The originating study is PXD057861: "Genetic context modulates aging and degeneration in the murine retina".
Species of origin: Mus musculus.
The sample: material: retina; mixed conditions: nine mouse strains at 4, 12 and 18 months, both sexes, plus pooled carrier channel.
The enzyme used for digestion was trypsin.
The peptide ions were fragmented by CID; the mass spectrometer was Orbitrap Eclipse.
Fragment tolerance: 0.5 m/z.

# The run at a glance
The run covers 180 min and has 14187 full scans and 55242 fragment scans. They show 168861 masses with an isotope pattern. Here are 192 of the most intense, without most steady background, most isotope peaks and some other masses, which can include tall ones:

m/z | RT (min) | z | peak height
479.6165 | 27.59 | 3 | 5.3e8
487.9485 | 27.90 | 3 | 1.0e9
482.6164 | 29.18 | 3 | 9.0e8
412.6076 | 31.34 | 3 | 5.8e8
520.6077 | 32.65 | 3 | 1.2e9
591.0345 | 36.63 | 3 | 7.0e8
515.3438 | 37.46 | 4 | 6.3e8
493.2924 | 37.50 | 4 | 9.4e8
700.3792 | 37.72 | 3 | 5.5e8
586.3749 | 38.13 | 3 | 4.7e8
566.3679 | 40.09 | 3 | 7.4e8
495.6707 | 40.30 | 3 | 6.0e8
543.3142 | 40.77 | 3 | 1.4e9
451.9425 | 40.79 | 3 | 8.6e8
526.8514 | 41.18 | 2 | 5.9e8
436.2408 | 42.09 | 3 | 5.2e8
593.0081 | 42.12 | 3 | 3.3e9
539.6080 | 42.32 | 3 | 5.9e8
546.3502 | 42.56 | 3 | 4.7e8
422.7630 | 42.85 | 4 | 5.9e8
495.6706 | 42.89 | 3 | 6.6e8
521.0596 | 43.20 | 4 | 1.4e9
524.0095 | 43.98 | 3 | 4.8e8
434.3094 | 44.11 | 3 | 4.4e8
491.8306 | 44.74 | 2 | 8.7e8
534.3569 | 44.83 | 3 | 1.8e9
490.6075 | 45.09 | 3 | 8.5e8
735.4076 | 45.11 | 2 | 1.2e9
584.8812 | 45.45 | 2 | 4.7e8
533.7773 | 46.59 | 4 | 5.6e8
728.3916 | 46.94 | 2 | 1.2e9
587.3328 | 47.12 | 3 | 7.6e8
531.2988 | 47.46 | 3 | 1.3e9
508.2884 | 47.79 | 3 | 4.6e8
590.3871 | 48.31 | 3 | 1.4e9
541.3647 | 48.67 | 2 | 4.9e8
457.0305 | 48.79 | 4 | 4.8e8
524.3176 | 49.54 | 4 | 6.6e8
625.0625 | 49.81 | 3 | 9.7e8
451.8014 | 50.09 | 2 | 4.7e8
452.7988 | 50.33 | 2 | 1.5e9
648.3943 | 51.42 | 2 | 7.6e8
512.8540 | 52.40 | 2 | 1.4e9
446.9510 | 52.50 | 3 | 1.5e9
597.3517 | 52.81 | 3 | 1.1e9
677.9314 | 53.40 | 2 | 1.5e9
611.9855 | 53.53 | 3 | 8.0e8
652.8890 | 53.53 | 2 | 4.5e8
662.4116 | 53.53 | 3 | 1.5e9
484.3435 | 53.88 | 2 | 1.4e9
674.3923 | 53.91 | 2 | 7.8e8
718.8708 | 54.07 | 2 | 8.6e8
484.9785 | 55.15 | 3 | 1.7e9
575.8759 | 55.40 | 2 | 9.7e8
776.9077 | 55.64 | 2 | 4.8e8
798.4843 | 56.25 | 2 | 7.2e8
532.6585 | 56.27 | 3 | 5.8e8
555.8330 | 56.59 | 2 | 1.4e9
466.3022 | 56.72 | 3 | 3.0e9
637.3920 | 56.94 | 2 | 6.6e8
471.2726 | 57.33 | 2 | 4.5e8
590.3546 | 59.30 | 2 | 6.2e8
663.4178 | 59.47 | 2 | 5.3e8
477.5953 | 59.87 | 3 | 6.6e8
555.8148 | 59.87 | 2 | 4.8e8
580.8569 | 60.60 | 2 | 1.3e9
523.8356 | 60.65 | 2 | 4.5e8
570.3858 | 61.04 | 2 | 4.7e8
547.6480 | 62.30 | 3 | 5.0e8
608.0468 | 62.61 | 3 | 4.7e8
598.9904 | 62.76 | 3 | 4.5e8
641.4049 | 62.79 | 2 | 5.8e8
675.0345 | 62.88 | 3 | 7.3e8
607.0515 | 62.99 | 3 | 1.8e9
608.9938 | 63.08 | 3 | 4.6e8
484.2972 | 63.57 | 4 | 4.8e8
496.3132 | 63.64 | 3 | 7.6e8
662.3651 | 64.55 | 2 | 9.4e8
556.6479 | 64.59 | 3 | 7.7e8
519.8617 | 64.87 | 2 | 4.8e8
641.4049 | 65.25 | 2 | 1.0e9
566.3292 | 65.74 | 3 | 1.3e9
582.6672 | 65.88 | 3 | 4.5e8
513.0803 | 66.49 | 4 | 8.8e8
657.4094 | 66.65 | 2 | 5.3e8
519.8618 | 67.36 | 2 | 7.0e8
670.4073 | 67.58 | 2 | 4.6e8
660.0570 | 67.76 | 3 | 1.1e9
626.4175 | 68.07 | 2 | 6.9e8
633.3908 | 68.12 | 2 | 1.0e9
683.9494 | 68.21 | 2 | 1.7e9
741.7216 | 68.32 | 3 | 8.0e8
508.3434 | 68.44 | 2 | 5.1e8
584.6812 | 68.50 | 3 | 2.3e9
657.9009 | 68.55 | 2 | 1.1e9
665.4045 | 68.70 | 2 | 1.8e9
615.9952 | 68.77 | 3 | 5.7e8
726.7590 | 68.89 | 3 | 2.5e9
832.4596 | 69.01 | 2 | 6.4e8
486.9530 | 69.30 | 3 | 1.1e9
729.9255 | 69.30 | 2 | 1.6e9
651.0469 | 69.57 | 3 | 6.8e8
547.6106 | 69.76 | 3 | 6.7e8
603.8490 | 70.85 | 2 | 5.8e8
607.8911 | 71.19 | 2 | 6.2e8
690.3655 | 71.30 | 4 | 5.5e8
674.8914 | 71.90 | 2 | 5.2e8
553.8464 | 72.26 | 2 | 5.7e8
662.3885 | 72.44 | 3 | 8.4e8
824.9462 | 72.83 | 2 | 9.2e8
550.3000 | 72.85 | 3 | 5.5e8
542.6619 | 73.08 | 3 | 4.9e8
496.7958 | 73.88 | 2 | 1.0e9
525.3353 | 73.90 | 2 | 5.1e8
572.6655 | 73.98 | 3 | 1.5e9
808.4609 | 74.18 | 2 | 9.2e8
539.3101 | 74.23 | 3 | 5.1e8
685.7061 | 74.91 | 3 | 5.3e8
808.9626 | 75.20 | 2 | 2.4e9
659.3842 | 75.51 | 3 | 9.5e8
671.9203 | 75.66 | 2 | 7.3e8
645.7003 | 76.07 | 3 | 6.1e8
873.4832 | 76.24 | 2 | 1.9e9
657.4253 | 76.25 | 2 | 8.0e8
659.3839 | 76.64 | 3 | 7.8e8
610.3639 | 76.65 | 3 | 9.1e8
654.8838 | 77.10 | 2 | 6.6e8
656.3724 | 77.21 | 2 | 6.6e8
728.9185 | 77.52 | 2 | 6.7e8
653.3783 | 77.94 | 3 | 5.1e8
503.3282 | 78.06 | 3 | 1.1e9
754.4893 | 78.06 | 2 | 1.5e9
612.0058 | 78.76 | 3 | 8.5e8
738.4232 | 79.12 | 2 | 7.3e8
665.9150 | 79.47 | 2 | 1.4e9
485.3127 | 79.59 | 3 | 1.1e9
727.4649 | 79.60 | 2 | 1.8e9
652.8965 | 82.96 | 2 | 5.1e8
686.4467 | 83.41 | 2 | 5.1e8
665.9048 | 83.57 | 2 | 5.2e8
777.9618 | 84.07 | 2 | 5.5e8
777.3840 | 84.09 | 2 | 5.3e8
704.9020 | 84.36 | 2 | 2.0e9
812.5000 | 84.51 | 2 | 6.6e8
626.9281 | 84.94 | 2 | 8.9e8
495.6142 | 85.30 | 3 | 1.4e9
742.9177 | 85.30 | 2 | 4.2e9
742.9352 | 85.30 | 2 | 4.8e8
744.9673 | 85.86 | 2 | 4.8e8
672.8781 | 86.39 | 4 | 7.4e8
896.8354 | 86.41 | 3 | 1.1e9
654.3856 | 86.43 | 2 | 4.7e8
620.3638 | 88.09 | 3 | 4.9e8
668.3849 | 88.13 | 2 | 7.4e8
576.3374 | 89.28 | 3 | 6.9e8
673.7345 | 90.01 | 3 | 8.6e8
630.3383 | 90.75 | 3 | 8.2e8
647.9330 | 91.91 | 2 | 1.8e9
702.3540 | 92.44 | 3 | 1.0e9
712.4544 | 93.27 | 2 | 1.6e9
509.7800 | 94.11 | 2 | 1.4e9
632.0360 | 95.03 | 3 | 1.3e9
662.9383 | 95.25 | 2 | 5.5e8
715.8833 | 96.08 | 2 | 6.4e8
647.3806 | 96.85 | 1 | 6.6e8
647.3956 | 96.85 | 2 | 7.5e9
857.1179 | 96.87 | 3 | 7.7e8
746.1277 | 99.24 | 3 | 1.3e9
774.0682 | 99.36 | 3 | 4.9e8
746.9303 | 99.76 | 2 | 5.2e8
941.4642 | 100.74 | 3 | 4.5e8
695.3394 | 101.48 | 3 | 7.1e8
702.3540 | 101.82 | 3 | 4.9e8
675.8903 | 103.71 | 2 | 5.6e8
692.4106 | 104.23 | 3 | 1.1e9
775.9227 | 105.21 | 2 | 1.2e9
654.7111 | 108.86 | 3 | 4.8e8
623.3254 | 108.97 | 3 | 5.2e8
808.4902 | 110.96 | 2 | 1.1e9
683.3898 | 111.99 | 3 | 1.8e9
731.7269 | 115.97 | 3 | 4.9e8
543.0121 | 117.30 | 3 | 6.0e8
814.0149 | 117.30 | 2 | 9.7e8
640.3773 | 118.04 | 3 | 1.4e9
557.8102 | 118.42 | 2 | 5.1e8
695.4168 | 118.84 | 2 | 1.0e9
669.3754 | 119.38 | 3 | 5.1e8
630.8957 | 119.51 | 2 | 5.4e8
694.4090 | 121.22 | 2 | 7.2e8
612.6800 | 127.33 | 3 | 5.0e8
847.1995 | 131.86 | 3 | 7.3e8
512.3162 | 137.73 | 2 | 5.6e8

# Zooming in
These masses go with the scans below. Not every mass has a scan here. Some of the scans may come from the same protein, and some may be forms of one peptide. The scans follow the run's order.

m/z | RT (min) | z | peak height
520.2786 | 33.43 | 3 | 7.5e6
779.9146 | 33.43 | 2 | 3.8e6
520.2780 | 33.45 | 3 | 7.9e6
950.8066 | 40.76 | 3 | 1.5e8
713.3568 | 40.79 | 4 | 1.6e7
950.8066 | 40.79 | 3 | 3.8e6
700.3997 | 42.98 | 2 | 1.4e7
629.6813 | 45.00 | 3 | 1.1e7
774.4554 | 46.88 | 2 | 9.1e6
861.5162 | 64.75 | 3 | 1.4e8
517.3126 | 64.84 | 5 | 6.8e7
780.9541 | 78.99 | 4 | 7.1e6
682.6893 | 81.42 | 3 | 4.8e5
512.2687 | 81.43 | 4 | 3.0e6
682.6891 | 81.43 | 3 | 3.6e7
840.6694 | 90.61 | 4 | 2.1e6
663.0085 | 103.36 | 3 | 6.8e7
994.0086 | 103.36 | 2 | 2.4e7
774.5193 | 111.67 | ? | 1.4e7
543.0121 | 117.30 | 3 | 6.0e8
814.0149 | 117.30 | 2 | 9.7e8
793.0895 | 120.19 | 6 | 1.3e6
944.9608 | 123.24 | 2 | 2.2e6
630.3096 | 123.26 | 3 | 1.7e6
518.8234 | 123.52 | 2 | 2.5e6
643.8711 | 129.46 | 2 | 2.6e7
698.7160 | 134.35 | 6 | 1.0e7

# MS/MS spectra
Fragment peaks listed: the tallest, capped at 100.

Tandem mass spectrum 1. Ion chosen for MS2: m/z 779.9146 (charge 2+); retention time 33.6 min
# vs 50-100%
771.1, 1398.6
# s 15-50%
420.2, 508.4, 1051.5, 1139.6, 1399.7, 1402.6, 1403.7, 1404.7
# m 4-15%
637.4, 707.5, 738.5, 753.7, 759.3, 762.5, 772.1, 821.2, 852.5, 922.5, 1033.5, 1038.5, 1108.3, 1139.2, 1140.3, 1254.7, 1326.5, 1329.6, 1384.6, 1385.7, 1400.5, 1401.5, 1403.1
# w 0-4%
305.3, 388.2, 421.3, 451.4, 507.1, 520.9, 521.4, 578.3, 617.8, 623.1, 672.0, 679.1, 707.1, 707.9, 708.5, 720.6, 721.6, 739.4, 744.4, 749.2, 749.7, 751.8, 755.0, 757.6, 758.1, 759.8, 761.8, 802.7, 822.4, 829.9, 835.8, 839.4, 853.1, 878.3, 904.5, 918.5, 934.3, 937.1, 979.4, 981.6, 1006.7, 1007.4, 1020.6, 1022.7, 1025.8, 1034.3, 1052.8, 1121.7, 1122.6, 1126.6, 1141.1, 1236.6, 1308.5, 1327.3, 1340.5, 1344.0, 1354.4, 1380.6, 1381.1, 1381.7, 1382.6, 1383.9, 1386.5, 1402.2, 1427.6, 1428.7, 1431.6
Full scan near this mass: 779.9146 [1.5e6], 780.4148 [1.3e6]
Labelled peaks:
| m/z | ion |
|---|---|
| 451.4 | y1 |
| 508.4 | y2 |
| 637.4 | y3 |
| 738.5 | y4 |
| 852.5 | y5 |
| 1038.5 | y7 |
| 1139.6 | y8 |
| 420.2 | b1 |
| 578.3 | b3 |
| 707.5 | b4 |
| 821.2 | b5 |
| 922.5 | b6 |
| 1051.5 | b7 |
| 720.6 | y4-H2O |
| 1121.7 | y8-H2O |
| 1122.6 | y8-NH3 |
| 1033.5 | b7-H2O |
| 771.1 | precursor-H2O 2+ |
| 421.3 | b1 13C |
| 721.6 | y4-H2O 13C |
| 739.4 | y4 13C |
| 1034.3 | b7-H2O 13C |
Call: [TMTpro]-DTGENTEGK[TMTpro]
Estimated confidence: 0.99
Alternatives: none close

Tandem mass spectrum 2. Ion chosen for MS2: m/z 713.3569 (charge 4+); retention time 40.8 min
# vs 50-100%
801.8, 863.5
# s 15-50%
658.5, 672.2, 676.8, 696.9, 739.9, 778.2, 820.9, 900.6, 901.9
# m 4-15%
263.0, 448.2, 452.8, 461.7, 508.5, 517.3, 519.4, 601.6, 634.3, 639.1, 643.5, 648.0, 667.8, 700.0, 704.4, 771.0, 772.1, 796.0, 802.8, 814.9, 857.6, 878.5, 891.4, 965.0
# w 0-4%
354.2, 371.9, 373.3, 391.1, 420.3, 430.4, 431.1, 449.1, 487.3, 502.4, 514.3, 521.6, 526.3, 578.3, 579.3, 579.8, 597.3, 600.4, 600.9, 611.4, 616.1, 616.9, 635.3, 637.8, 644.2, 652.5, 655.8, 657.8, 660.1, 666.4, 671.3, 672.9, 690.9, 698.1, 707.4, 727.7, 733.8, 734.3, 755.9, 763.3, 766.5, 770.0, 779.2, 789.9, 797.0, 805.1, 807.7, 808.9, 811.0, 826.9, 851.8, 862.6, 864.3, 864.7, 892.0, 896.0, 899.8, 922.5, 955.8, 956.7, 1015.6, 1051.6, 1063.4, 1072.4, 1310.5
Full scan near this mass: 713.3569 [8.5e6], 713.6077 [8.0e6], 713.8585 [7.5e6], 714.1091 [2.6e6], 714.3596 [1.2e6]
Relative to scan 1, the neutral mass is about 1291.58 Da heavier. The peaks in common include that scan's b1, b3 and b7.
Labelled peaks:
| m/z | ion |
|---|---|
| 263.0 | y2 |
| 448.2 | y4 |
| 519.4 | y5 |
| 634.3 | y6 |
| 878.5 | y8 |
| 655.8 | y9 2+ |
| 900.6 | y11 2+ |
| 965.0 | y12 2+ |
| 1015.6 | y13 2+ |
| 420.3 | b1 |
| 578.3 | b3 |
| 461.7 | b6 2+ |
| 1051.6 | b7 |
| 771.0 | b9 2+ |
| 658.5 | b10 3+ |
| 696.9 | b11 3+ |
| 739.9 | b12 3+ |
| 778.2 | b13 3+ |
| 801.8 | b14 3+ |
| 820.9 | b15 3+ |
| 901.9 | b17 3+ |
| 449.1 | y4 13C |
| 635.3 | y6 13C |
Call: [TMTpro]-DTGENTEGK[TMTpro]K[TMTpro]DEDAGQDE
Estimated confidence: 0.99
Alternatives: none close

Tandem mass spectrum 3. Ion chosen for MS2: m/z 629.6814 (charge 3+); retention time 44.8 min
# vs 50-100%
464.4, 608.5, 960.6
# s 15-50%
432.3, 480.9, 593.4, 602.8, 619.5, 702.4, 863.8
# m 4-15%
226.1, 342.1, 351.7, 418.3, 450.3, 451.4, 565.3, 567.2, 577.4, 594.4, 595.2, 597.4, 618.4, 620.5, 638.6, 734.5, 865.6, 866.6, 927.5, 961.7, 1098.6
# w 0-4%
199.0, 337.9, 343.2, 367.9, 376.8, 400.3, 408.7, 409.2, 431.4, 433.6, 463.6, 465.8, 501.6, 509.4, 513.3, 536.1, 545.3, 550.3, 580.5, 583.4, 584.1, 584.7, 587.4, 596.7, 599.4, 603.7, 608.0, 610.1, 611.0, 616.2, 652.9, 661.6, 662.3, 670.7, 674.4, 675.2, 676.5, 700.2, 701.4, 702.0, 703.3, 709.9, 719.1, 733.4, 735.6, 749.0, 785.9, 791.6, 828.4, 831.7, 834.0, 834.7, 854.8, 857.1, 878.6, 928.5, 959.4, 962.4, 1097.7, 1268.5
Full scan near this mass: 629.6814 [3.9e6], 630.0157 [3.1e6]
Labelled peaks:
| m/z | ion |
|---|---|
| 619.5 | y3 |
| 734.5 | y4 |
| 367.9 | y4 2+ |
| 432.3 | y5 2+ |
| 960.6 | y6 |
| 480.9 | y6 2+ |
| 593.4 | y8 2+ |
| 418.3 | b1 |
| 565.3 | b2 |
| 702.4 | b3 |
| 351.7 | b3 2+ |
| 400.3 | b4 2+ |
| 927.5 | b5 |
| 464.4 | b5 2+ |
| 577.4 | b7 2+ |
| 652.9 | y9-H2O 2+ |
| 709.9 | b10-H2O 2+ |
| 620.5 | y3 13C |
| 703.3 | b3 13C |
| 735.6 | y4 13C |
| 928.5 | b5 13C |
| 961.7 | y6 13C |
Call: [TMTpro]-LM[Oxidation]HPQPEDPAK[TMTpro]
Estimated confidence: 0.99
Alternatives: none close

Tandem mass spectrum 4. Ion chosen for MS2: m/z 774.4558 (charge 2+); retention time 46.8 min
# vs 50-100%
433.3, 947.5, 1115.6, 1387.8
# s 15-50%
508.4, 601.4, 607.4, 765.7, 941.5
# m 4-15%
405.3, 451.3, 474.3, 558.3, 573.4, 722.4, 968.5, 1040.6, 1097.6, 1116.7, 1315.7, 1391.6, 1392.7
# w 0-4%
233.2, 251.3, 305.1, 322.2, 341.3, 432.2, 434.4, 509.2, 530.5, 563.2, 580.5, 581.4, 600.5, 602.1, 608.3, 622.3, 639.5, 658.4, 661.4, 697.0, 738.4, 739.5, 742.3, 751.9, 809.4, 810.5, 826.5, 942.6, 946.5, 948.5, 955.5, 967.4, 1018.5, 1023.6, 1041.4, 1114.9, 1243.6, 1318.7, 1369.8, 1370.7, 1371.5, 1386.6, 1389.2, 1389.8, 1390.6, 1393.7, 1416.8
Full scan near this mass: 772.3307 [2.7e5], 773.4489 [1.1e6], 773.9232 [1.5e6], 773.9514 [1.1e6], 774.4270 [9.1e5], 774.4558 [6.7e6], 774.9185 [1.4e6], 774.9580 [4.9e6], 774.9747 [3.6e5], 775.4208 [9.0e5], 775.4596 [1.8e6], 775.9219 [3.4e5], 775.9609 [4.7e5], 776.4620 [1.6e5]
Labelled peaks:
| m/z | ion |
|---|---|
| 451.3 | y1 |
| 508.4 | y2 |
| 607.4 | y3 |
| 722.4 | y4 |
| 947.5 | y6 |
| 474.3 | y6 2+ |
| 1018.5 | y7 |
| 1115.6 | y8 |
| 558.3 | y8 2+ |
| 433.3 | b1 |
| 601.4 | b3 |
| 826.5 | b5 |
| 941.5 | b6 |
| 1040.6 | b7 |
| 1097.6 | b8 |
| 405.3 | a1 |
| 573.4 | a3 |
| 765.7 | precursor-H2O 2+ |
| 434.4 | b1 13C |
| 509.2 | y2 13C |
| 608.3 | y3 13C |
| 942.6 | b6 13C |
| 948.5 | y6 13C |
| 1041.4 | b7 13C |
| 1116.7 | y8 13C |
Call: [TMTpro]-QPAPQDVGK[TMTpro]
Estimated confidence: 0.99
Alternatives: none close

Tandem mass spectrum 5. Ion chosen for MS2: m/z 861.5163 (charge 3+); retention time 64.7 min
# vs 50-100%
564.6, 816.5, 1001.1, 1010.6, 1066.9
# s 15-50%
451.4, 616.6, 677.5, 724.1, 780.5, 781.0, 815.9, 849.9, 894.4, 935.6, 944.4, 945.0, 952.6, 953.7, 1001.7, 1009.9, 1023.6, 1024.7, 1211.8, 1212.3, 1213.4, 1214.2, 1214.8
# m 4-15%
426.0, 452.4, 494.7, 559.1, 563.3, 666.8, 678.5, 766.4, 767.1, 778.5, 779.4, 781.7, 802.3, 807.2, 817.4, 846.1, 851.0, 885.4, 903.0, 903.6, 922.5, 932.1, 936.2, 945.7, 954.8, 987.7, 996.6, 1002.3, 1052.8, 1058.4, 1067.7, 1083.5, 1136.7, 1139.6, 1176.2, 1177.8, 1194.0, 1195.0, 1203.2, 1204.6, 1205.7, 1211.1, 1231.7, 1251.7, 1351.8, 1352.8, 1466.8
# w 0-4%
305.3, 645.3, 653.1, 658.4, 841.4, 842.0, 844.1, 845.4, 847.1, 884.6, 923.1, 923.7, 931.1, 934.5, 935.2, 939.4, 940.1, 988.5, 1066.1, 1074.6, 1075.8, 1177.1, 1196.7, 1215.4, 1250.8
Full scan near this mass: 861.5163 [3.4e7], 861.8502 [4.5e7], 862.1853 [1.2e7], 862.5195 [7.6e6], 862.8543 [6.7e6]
Labelled peaks:
| m/z | ion |
|---|---|
| 451.4 | y1 |
| 564.6 | y2 |
| 677.5 | y3 |
| 778.5 | y4 |
| 952.6 | y6 |
| 1023.6 | y7 |
| 1136.7 | y8 |
| 1250.8 | y9 |
| 1351.8 | y10 |
| 1466.8 | y11 |
| 1083.5 | y14 2+ |
| 426.0 | b2 2+ |
| 987.7 | b3 |
| 1231.7 | b5 |
| 616.6 | b5 2+ |
| 724.1 | b7 2+ |
| 780.5 | b8 2+ |
| 815.9 | b9 2+ |
| 903.0 | b11 2+ |
| 953.7 | b12 2+ |
| 1010.6 | b13 2+ |
| 1066.9 | b14 2+ |
| 935.6 | y6-NH3 |
| 1214.8 | b5-NH3 |
| 1001.1 | b13-H2O 2+ |
| 894.4 | b11-H2O 2+ or b11-NH3 2+ |
| 452.4 | y1 13C |
| 678.5 | y3 13C |
| 779.4 | y4 13C |
| 988.5 | b3 13C |
| 1024.7 | y7 13C |
| 1352.8 | y10 13C |
Call: [TMTpro]-IK[TMTpro]HEDTNLASSTIIK[TMTpro]
Estimated confidence: 0.99
Alternatives: none close

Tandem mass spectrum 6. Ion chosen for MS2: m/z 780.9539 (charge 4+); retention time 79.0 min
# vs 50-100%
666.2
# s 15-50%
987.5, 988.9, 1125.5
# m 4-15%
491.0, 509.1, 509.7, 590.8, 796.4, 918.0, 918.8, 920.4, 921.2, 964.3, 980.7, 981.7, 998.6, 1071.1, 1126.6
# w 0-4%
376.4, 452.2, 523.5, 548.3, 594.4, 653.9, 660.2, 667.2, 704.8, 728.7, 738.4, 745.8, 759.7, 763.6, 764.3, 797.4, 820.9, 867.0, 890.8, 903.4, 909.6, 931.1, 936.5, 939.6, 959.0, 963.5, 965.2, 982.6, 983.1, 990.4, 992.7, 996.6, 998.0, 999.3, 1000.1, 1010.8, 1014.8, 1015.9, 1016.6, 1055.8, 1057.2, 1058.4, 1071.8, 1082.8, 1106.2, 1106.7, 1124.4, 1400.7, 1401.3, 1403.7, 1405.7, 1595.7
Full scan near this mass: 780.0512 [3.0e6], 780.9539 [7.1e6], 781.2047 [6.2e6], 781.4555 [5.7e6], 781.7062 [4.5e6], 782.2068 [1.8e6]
Labelled peaks:
| m/z | ion |
|---|---|
| 980.7 | y3 |
| 491.0 | y3 2+ |
| 998.6 | y9 2+ |
| 666.2 | y9 3+ |
| 1106.7 | y11 2+ |
| 796.4 | b5 |
| 909.6 | b6 |
| 1125.5 | b8 |
| 1014.8 | b13 2+ |
| 1071.1 | b14 2+ |
| 797.4 | b5 13C |
| 981.7 | y3 13C |
| 1126.6 | b8 13C |
Call: [TMTpro]-AFASDITDPEEDK[TMTpro]IPK[TMTpro]K[TMTpro]
Estimated confidence: 0.99
Alternatives: none close

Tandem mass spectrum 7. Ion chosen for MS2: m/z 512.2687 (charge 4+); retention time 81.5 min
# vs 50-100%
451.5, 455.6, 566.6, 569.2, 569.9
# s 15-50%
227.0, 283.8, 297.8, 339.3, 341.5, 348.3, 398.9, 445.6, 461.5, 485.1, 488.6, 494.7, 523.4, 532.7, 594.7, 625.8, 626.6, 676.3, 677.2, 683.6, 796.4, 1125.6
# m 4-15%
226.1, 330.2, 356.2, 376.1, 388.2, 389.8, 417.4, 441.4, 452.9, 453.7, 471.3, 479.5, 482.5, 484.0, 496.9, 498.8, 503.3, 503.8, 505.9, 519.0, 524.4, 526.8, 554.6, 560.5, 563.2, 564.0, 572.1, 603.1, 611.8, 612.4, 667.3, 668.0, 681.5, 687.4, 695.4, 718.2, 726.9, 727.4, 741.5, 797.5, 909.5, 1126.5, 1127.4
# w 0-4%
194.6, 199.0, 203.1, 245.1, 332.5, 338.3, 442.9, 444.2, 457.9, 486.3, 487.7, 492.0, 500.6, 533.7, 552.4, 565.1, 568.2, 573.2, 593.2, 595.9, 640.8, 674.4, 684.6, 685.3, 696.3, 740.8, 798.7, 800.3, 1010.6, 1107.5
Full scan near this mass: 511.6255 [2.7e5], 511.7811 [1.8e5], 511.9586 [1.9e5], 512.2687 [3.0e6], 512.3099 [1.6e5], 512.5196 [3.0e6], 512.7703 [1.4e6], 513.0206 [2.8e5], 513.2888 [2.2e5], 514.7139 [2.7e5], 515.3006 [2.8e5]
Compared with scan 6, this peptide measures about 1074.74 Da lighter. Shared peaks include scan 6's b5 and b8. Shifted by that mass, divided by the ion's charge: that scan's y9 2+ to 461.5 (y5 2+ here), y11 2+ to 569.2 (y7 2+ here).
Labelled peaks:
| m/z | ion |
|---|---|
| 451.5 | y1 |
| 566.6 | y2 |
| 283.8 | y2 2+ |
| 695.4 | y3 |
| 461.5 | y5 2+ |
| 519.0 | y6 2+ |
| 569.2 | y7 2+ |
| 625.8 | y8 2+ |
| 683.6 | y9 2+ |
| 726.9 | y10 2+ |
| 523.4 | b2 |
| 594.7 | b3 |
| 681.5 | b4 |
| 341.5 | b4 2+ |
| 796.4 | b5 |
| 455.6 | b6 2+ |
| 1010.6 | b7 |
| 505.9 | b7 2+ |
| 1125.6 | b8 |
| 676.3 | b10 2+ |
| 560.5 | y7-H2O 2+ |
| 554.6 | b8-H2O 2+ |
| 348.3 | a1 |
| 524.4 | b2 13C |
| 696.3 | y3 13C |
| 797.5 | b5 13C |
| 1126.5 | b8 13C |
Call: [TMTpro]-AFASDITDPEEDK[TMTpro]
Estimated confidence: 0.99
Alternatives: none close

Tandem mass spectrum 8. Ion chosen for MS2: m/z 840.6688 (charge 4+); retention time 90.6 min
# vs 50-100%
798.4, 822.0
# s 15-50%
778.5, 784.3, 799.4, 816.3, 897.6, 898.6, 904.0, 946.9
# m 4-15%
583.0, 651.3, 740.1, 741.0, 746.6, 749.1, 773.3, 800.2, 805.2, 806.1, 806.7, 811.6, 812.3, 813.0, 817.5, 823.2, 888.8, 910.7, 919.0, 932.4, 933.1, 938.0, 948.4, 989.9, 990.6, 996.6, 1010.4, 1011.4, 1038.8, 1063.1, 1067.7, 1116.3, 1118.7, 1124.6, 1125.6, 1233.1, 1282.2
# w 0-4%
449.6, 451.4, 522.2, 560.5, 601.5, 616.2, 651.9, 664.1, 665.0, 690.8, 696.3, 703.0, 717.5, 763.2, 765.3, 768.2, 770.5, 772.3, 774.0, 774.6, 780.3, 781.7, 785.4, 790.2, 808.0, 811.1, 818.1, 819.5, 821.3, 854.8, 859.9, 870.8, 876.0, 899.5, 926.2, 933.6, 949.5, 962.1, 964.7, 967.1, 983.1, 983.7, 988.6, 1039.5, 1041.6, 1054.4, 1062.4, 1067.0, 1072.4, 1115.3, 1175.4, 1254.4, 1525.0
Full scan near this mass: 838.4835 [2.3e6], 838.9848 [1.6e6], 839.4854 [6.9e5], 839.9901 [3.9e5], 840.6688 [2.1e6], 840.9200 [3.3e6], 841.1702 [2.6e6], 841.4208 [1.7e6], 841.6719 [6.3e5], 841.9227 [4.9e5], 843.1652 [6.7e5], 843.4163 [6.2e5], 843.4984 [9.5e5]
Labelled peaks:
| m/z | ion |
|---|---|
| 522.2 | y4 |
| 651.3 | y5 |
| 798.4 | y6 |
| 897.6 | y7 |
| 1124.6 | y9 |
| 805.2 | y18 3+ |
| 948.4 | b8 |
| 932.4 | b14 2+ |
| 996.6 | b15 2+ |
| 784.3 | b18 3+ |
| 822.0 | b19 3+ |
| 904.0 | b21 3+ |
| 946.9 | b22 3+ |
| 989.9 | b23 3+ |
| 780.3 | y6-H2O |
| 799.4 | y6 13C |
| 898.6 | y7 13C |
| 949.5 | b8 13C |
| 1125.6 | y9 13C |
Call: LMHPQPEDPAK[TMTpro]ESVQDENLVFEEFAR
Estimated confidence: 0.99
Alternatives: none close

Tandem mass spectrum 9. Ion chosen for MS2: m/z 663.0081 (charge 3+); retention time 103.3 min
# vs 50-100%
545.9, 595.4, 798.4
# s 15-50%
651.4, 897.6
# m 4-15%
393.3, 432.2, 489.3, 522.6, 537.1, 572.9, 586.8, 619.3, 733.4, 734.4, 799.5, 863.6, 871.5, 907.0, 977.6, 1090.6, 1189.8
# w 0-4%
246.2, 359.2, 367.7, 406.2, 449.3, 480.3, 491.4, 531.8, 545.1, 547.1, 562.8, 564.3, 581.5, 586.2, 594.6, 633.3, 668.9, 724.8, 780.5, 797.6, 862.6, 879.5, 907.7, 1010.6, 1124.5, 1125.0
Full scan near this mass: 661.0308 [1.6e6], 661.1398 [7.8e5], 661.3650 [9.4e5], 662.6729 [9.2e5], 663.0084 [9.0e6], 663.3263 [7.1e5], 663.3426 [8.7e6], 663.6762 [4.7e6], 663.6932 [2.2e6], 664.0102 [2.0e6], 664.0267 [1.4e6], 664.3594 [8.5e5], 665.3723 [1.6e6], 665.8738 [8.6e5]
Labelled peaks:
| m/z | ion |
|---|---|
| 246.2 | y2 |
| 393.3 | y3 |
| 651.4 | y5 |
| 897.6 | y7 |
| 1010.6 | y8 |
| 562.8 | y9 2+ |
| 491.4 | b2 |
| 863.6 | b5 |
| 977.6 | b6 |
| 489.3 | b6 2+ |
| 1090.6 | b7 |
| 545.9 | b7 2+ |
| 1189.8 | b8 |
| 595.4 | b8 2+ |
| 668.9 | b9 2+ |
| 733.4 | b10 2+ |
| 871.5 | b12 2+ |
| 907.0 | b13 2+ |
| 780.5 | y6-H2O |
| 879.5 | y7-H2O |
| 798.4 | y6 or y13 2+ |
Call: [TMTpro]-SVQDENLVFEEFAR
Estimated confidence: 0.99
Alternatives: none close

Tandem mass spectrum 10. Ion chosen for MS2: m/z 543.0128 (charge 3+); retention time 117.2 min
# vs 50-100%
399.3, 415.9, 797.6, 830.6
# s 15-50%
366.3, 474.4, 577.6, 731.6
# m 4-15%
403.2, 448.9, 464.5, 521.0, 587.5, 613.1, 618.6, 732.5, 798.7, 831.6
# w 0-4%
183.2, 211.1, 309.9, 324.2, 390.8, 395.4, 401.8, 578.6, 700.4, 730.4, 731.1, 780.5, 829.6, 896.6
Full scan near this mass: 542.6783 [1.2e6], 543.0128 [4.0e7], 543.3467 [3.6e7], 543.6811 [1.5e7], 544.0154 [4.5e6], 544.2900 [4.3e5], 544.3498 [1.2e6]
Labelled peaks:
| m/z | ion |
|---|---|
| 403.2 | y3 |
| 474.4 | y4 |
| 587.5 | y5 |
| 700.4 | y6 |
| 797.6 | y7 |
| 399.3 | y7 2+ |
| 896.6 | y8 |
| 448.9 | y8 2+ |
| 618.6 | b3 |
| 731.6 | b4 |
| 366.3 | b4 2+ |
| 830.6 | b5 |
| 415.9 | b5 2+ |
| 464.5 | b6 2+ |
| 521.0 | b7 2+ |
| 577.6 | b8 2+ |
| 613.1 | b9 2+ |
| 780.5 | y7-NH3 |
| 732.5 | b4 13C |
| 798.7 | y7 13C |
| 831.6 | b5 13C |
Call: [TMTpro]-TLVLVPLLANNR
Estimated confidence: 0.99
Alternatives: none close

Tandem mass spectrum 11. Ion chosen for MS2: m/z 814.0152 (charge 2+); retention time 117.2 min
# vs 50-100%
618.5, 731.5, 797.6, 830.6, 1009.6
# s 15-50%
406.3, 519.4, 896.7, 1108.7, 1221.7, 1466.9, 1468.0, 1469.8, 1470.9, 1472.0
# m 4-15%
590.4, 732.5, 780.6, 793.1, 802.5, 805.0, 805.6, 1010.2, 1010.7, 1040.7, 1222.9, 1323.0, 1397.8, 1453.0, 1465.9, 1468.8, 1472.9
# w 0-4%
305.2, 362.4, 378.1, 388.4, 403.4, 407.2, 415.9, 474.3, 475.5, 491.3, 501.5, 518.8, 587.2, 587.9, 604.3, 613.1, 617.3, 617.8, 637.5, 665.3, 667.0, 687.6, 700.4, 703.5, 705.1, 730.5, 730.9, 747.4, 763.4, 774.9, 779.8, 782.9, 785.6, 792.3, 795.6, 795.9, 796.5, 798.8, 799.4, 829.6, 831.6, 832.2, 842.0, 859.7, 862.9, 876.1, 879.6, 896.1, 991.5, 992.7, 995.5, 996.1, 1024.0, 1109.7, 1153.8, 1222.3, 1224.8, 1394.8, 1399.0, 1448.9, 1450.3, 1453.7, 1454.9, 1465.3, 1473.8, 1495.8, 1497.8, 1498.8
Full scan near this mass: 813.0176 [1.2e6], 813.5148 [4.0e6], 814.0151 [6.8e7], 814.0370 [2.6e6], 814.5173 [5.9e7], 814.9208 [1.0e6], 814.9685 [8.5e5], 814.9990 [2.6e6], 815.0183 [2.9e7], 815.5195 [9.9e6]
The same neutral mass as scan 10, in a different charge state and at about the same time. Recurring here: scan 10's b3, b4, b5, y4, y7 and y8.
Labelled peaks:
| m/z | ion |
|---|---|
| 474.3 | y4 |
| 797.6 | y7 |
| 896.7 | y8 |
| 1009.6 | y9 |
| 1108.7 | y10 |
| 1221.7 | y11 |
| 406.3 | b1 |
| 519.4 | b2 |
| 618.5 | b3 |
| 731.5 | b4 |
| 830.6 | b5 |
| 1040.7 | b7 |
| 1153.8 | b8 |
| 1224.8 | b9 |
| 1453.0 | b11 |
| 780.6 | y7-NH3 |
| 491.3 | a2 |
| 590.4 | a3 |
| 703.5 | a4 |
| 802.5 | a5 |
| 805.0 | precursor-H2O 2+ |
| 407.2 | b1 13C |
| 732.5 | b4 13C |
| 831.6 | b5 13C |
| 1109.7 | y10 13C |
Call: [TMTpro]-TLVLVPLLANNR
Estimated confidence: 0.99
Alternatives: none close

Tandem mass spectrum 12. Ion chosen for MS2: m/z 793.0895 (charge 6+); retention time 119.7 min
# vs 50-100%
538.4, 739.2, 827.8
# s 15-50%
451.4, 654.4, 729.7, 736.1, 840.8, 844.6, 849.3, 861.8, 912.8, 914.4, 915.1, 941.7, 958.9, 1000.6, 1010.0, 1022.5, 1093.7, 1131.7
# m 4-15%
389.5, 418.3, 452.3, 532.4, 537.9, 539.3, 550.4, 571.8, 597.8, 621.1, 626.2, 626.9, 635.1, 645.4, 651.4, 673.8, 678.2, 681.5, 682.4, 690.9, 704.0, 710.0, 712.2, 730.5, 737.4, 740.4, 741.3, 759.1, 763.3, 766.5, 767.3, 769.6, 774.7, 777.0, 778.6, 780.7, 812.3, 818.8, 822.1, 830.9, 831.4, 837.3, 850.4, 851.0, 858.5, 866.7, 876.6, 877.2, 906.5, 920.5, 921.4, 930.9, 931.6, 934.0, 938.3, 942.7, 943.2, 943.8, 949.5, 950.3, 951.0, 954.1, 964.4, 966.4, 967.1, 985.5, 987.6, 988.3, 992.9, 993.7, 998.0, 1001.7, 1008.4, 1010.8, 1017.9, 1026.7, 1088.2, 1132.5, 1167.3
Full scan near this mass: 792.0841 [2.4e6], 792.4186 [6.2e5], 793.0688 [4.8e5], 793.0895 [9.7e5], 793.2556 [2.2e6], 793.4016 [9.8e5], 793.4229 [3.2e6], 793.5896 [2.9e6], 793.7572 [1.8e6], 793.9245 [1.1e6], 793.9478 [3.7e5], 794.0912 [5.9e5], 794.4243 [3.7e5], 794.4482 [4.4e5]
Labelled peaks:
| m/z | ion |
|---|---|
| 451.4 | y1 |
| 538.4 | y2 |
| 681.5 | y10 2+ |
| 912.8 | y18 3+ |
| 941.7 | y19 3+ |
| 1008.4 | y21 3+ |
| 739.2 | b11 2+ |
| 966.4 | b16 2+ |
| 1010.0 | b17 2+ |
| 452.3 | y1 13C |
| 539.3 | y2 13C |
Call: [TMTpro]-VQHAPPEMGPQPSAEASWQFFMSDK[TMTpro]PLNLSVSLSK[TMTpro]
Estimated confidence: 0.99
Alternatives: none close

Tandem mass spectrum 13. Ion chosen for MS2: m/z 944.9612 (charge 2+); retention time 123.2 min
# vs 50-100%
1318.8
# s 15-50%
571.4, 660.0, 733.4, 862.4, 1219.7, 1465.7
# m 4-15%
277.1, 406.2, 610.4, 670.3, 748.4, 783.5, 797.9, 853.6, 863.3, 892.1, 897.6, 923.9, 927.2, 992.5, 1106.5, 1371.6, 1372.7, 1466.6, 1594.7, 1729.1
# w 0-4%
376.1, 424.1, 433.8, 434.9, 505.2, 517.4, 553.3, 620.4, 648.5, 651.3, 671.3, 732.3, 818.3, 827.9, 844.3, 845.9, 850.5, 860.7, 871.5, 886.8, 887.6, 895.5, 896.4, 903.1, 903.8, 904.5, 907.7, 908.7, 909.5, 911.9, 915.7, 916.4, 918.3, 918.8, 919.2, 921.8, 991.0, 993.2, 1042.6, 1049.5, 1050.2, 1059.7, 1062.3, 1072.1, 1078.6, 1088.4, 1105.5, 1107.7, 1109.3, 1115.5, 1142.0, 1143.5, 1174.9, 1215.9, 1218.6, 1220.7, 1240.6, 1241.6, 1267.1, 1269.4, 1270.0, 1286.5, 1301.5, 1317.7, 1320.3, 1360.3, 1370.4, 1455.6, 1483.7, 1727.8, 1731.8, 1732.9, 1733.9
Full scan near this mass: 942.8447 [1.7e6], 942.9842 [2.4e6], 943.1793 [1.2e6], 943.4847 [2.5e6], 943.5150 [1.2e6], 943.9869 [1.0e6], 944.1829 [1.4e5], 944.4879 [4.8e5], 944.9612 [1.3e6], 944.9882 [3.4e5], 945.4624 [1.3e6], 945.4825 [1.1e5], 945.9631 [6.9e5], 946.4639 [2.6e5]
Labelled peaks:
| m/z | ion |
|---|---|
| 571.4 | y4 |
| 670.3 | y5 |
| 783.5 | y6 |
| 897.6 | y7 |
| 1455.6 | y12 |
| 620.4 | b3 |
| 748.4 | b4 |
| 992.5 | b6 |
| 1106.5 | b7 |
| 1219.7 | b8 |
| 1318.8 | b9 |
| 1465.7 | b10 |
| 1594.7 | b11 |
| 277.1 | y2-H2O |
| 553.3 | y4-H2O |
| 1088.4 | b7-H2O |
| 1078.6 | a7 |
| 406.2 | a1 or y3-H2O |
| 671.3 | y5 13C |
| 1107.7 | b7 13C |
| 1220.7 | b8 13C |
| 1466.6 | b10 13C |
Call: [TMTpro]-ESVQDENLVFEEF
Estimated confidence: 0.99
Alternatives: none close

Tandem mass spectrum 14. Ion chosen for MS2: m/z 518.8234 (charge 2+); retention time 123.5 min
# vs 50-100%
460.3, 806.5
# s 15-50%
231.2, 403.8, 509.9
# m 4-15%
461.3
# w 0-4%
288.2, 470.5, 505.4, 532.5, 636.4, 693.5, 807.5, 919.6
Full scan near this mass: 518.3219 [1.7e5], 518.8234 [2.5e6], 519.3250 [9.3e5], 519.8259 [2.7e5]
Labelled peaks:
| m/z | ion |
|---|---|
| 231.2 | y2 |
| 505.4 | b2 |
| 636.4 | b3 |
| 693.5 | b4 |
| 806.5 | b5 |
| 919.6 | b6 |
| 509.9 | precursor-H2O 2+ |
| 807.5 | b5 13C |
Call: [TMTpro]-TVMGILV
Estimated confidence: 0.99
Alternatives: none close

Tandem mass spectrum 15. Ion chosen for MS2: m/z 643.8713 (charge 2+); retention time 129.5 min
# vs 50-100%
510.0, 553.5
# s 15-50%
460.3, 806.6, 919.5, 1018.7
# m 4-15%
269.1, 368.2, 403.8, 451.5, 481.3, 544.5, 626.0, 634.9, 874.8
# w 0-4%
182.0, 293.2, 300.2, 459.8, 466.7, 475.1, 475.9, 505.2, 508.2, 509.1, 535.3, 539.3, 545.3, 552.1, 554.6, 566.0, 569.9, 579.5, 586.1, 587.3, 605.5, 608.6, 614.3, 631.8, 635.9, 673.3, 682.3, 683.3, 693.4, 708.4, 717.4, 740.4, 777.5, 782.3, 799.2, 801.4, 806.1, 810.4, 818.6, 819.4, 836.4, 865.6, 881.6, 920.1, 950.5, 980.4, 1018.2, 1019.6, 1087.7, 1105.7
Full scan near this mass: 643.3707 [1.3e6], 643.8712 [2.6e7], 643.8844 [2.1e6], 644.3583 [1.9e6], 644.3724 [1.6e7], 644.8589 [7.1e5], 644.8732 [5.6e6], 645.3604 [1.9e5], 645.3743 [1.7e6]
Relative to scan 14, the neutral mass is about 250.10 Da heavier. The peaks in common include that scan's b5 and b6. Shifted by that mass: scan 14's y2 to 481.3 (y4 here).
Labelled peaks:
| m/z | ion |
|---|---|
| 269.1 | y2 |
| 368.2 | y3 |
| 481.3 | y4 |
| 806.6 | b5 |
| 919.5 | b6 |
| 1018.7 | b7 |
| 634.9 | precursor-H2O 2+ |
| 1019.6 | b7 13C |
Call: [TMTpro]-TVMGILVSY
Estimated confidence: 0.99
Alternatives: none close

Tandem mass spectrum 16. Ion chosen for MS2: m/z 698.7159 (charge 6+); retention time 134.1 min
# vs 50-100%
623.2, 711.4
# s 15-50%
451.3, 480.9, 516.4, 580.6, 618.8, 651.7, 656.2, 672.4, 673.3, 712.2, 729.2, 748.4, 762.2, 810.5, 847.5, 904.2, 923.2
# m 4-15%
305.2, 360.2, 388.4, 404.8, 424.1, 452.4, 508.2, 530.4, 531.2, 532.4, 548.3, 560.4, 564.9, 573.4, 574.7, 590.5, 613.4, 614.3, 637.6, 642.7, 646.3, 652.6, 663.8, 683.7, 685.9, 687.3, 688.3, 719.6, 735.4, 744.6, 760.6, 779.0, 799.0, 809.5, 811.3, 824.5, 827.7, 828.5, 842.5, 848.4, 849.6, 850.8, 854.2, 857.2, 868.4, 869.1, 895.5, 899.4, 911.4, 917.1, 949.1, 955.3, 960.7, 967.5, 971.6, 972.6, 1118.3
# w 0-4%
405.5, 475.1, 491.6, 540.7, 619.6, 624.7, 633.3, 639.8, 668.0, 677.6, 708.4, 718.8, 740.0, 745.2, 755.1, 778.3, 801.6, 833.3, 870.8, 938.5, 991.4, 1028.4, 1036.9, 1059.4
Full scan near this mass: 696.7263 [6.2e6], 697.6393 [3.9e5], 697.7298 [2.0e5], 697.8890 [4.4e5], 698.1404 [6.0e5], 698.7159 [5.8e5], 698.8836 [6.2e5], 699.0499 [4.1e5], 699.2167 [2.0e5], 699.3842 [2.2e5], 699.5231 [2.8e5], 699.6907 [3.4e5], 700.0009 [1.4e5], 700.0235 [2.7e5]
Labelled peaks:
| m/z | ion |
|---|---|
| 451.3 | y1 |
| 580.6 | y2 |
| 708.4 | y3 |
| 809.5 | y4 |
| 938.5 | y5 |
| 613.4 | y8 2+ |
| 711.4 | y10 2+ |
| 760.6 | y14 3+ |
| 799.0 | y15 3+ |
| 590.5 | b3 |
| 719.6 | b4 |
| 847.5 | b5 |
| 960.7 | b6 |
| 623.2 | b9 2+ |
| 729.2 | b11 2+ |
| 1118.3 | b17 2+ |
| 452.4 | y1 13C |
| 848.4 | b5 13C |
Call: [TMTpro]-VSVEQIANVVLYSSDYYVK[TMTpro]PVASEETQEK[TMTpro]
Estimated confidence: 0.99
Alternatives: none close

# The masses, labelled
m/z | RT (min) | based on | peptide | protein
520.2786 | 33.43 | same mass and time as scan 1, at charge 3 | [TMTpro]-DTGENTEGK[TMTpro] | Sag
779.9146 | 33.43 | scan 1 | [TMTpro]-DTGENTEGK[TMTpro] | Sag
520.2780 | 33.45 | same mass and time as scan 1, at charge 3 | [TMTpro]-DTGENTEGK[TMTpro] | Sag
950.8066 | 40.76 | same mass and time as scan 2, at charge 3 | [TMTpro]-DTGENTEGK[TMTpro]K[TMTpro]DEDAGQDE | Sag
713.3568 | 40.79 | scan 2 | [TMTpro]-DTGENTEGK[TMTpro]K[TMTpro]DEDAGQDE | Sag
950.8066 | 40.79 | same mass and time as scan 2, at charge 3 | [TMTpro]-DTGENTEGK[TMTpro]K[TMTpro]DEDAGQDE | Sag
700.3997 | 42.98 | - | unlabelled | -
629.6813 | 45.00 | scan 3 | [TMTpro]-LM[Oxidation]HPQPEDPAK[TMTpro] | Sag
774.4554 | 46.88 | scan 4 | [TMTpro]-QPAPQDVGK[TMTpro] | Sag
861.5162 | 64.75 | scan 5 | [TMTpro]-IK[TMTpro]HEDTNLASSTIIK[TMTpro] | Sag
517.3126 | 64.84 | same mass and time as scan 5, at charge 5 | [TMTpro]-IK[TMTpro]HEDTNLASSTIIK[TMTpro] | Sag
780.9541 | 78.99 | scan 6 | [TMTpro]-AFASDITDPEEDK[TMTpro]IPK[TMTpro]K[TMTpro] | Sag
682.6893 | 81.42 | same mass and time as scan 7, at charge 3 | [TMTpro]-AFASDITDPEEDK[TMTpro] | Sag
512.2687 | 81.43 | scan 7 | [TMTpro]-AFASDITDPEEDK[TMTpro] | Sag
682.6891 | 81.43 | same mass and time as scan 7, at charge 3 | [TMTpro]-AFASDITDPEEDK[TMTpro] | Sag
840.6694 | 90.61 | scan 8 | LMHPQPEDPAK[TMTpro]ESVQDENLVFEEFAR | Sag
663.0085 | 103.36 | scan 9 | [TMTpro]-SVQDENLVFEEFAR | Sag
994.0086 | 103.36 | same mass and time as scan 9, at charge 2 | [TMTpro]-SVQDENLVFEEFAR | Sag
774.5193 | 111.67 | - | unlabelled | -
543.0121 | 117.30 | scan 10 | [TMTpro]-TLVLVPLLANNR | Sag
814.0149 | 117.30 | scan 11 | [TMTpro]-TLVLVPLLANNR | Sag
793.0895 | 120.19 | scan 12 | [TMTpro]-VQHAPPEMGPQPSAEASWQFFMSDK[TMTpro]PLNLSVSLSK[TMTpro] | Sag
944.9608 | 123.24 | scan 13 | [TMTpro]-ESVQDENLVFEEF | Sag
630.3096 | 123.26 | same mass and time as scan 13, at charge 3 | [TMTpro]-ESVQDENLVFEEF | Sag
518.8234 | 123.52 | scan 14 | [TMTpro]-TVMGILV | Sag
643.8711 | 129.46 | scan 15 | [TMTpro]-TVMGILVSY | Sag
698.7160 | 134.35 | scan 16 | [TMTpro]-VSVEQIANVVLYSSDYYVK[TMTpro]PVASEETQEK[TMTpro] | Sag

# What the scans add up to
- Scans 1, 2, 3, 4, 5, 6, 7, 8, 9, 10, 11, 12, 13, 14, 15 and 16: 15 peptides of S-arrestin (Sag, P20443). These scans cover residues 134-142, 152-168, 178-212, 240-268, 278-289, 300-314, 320-328, 356-381 and 386-403 of its 403 residues.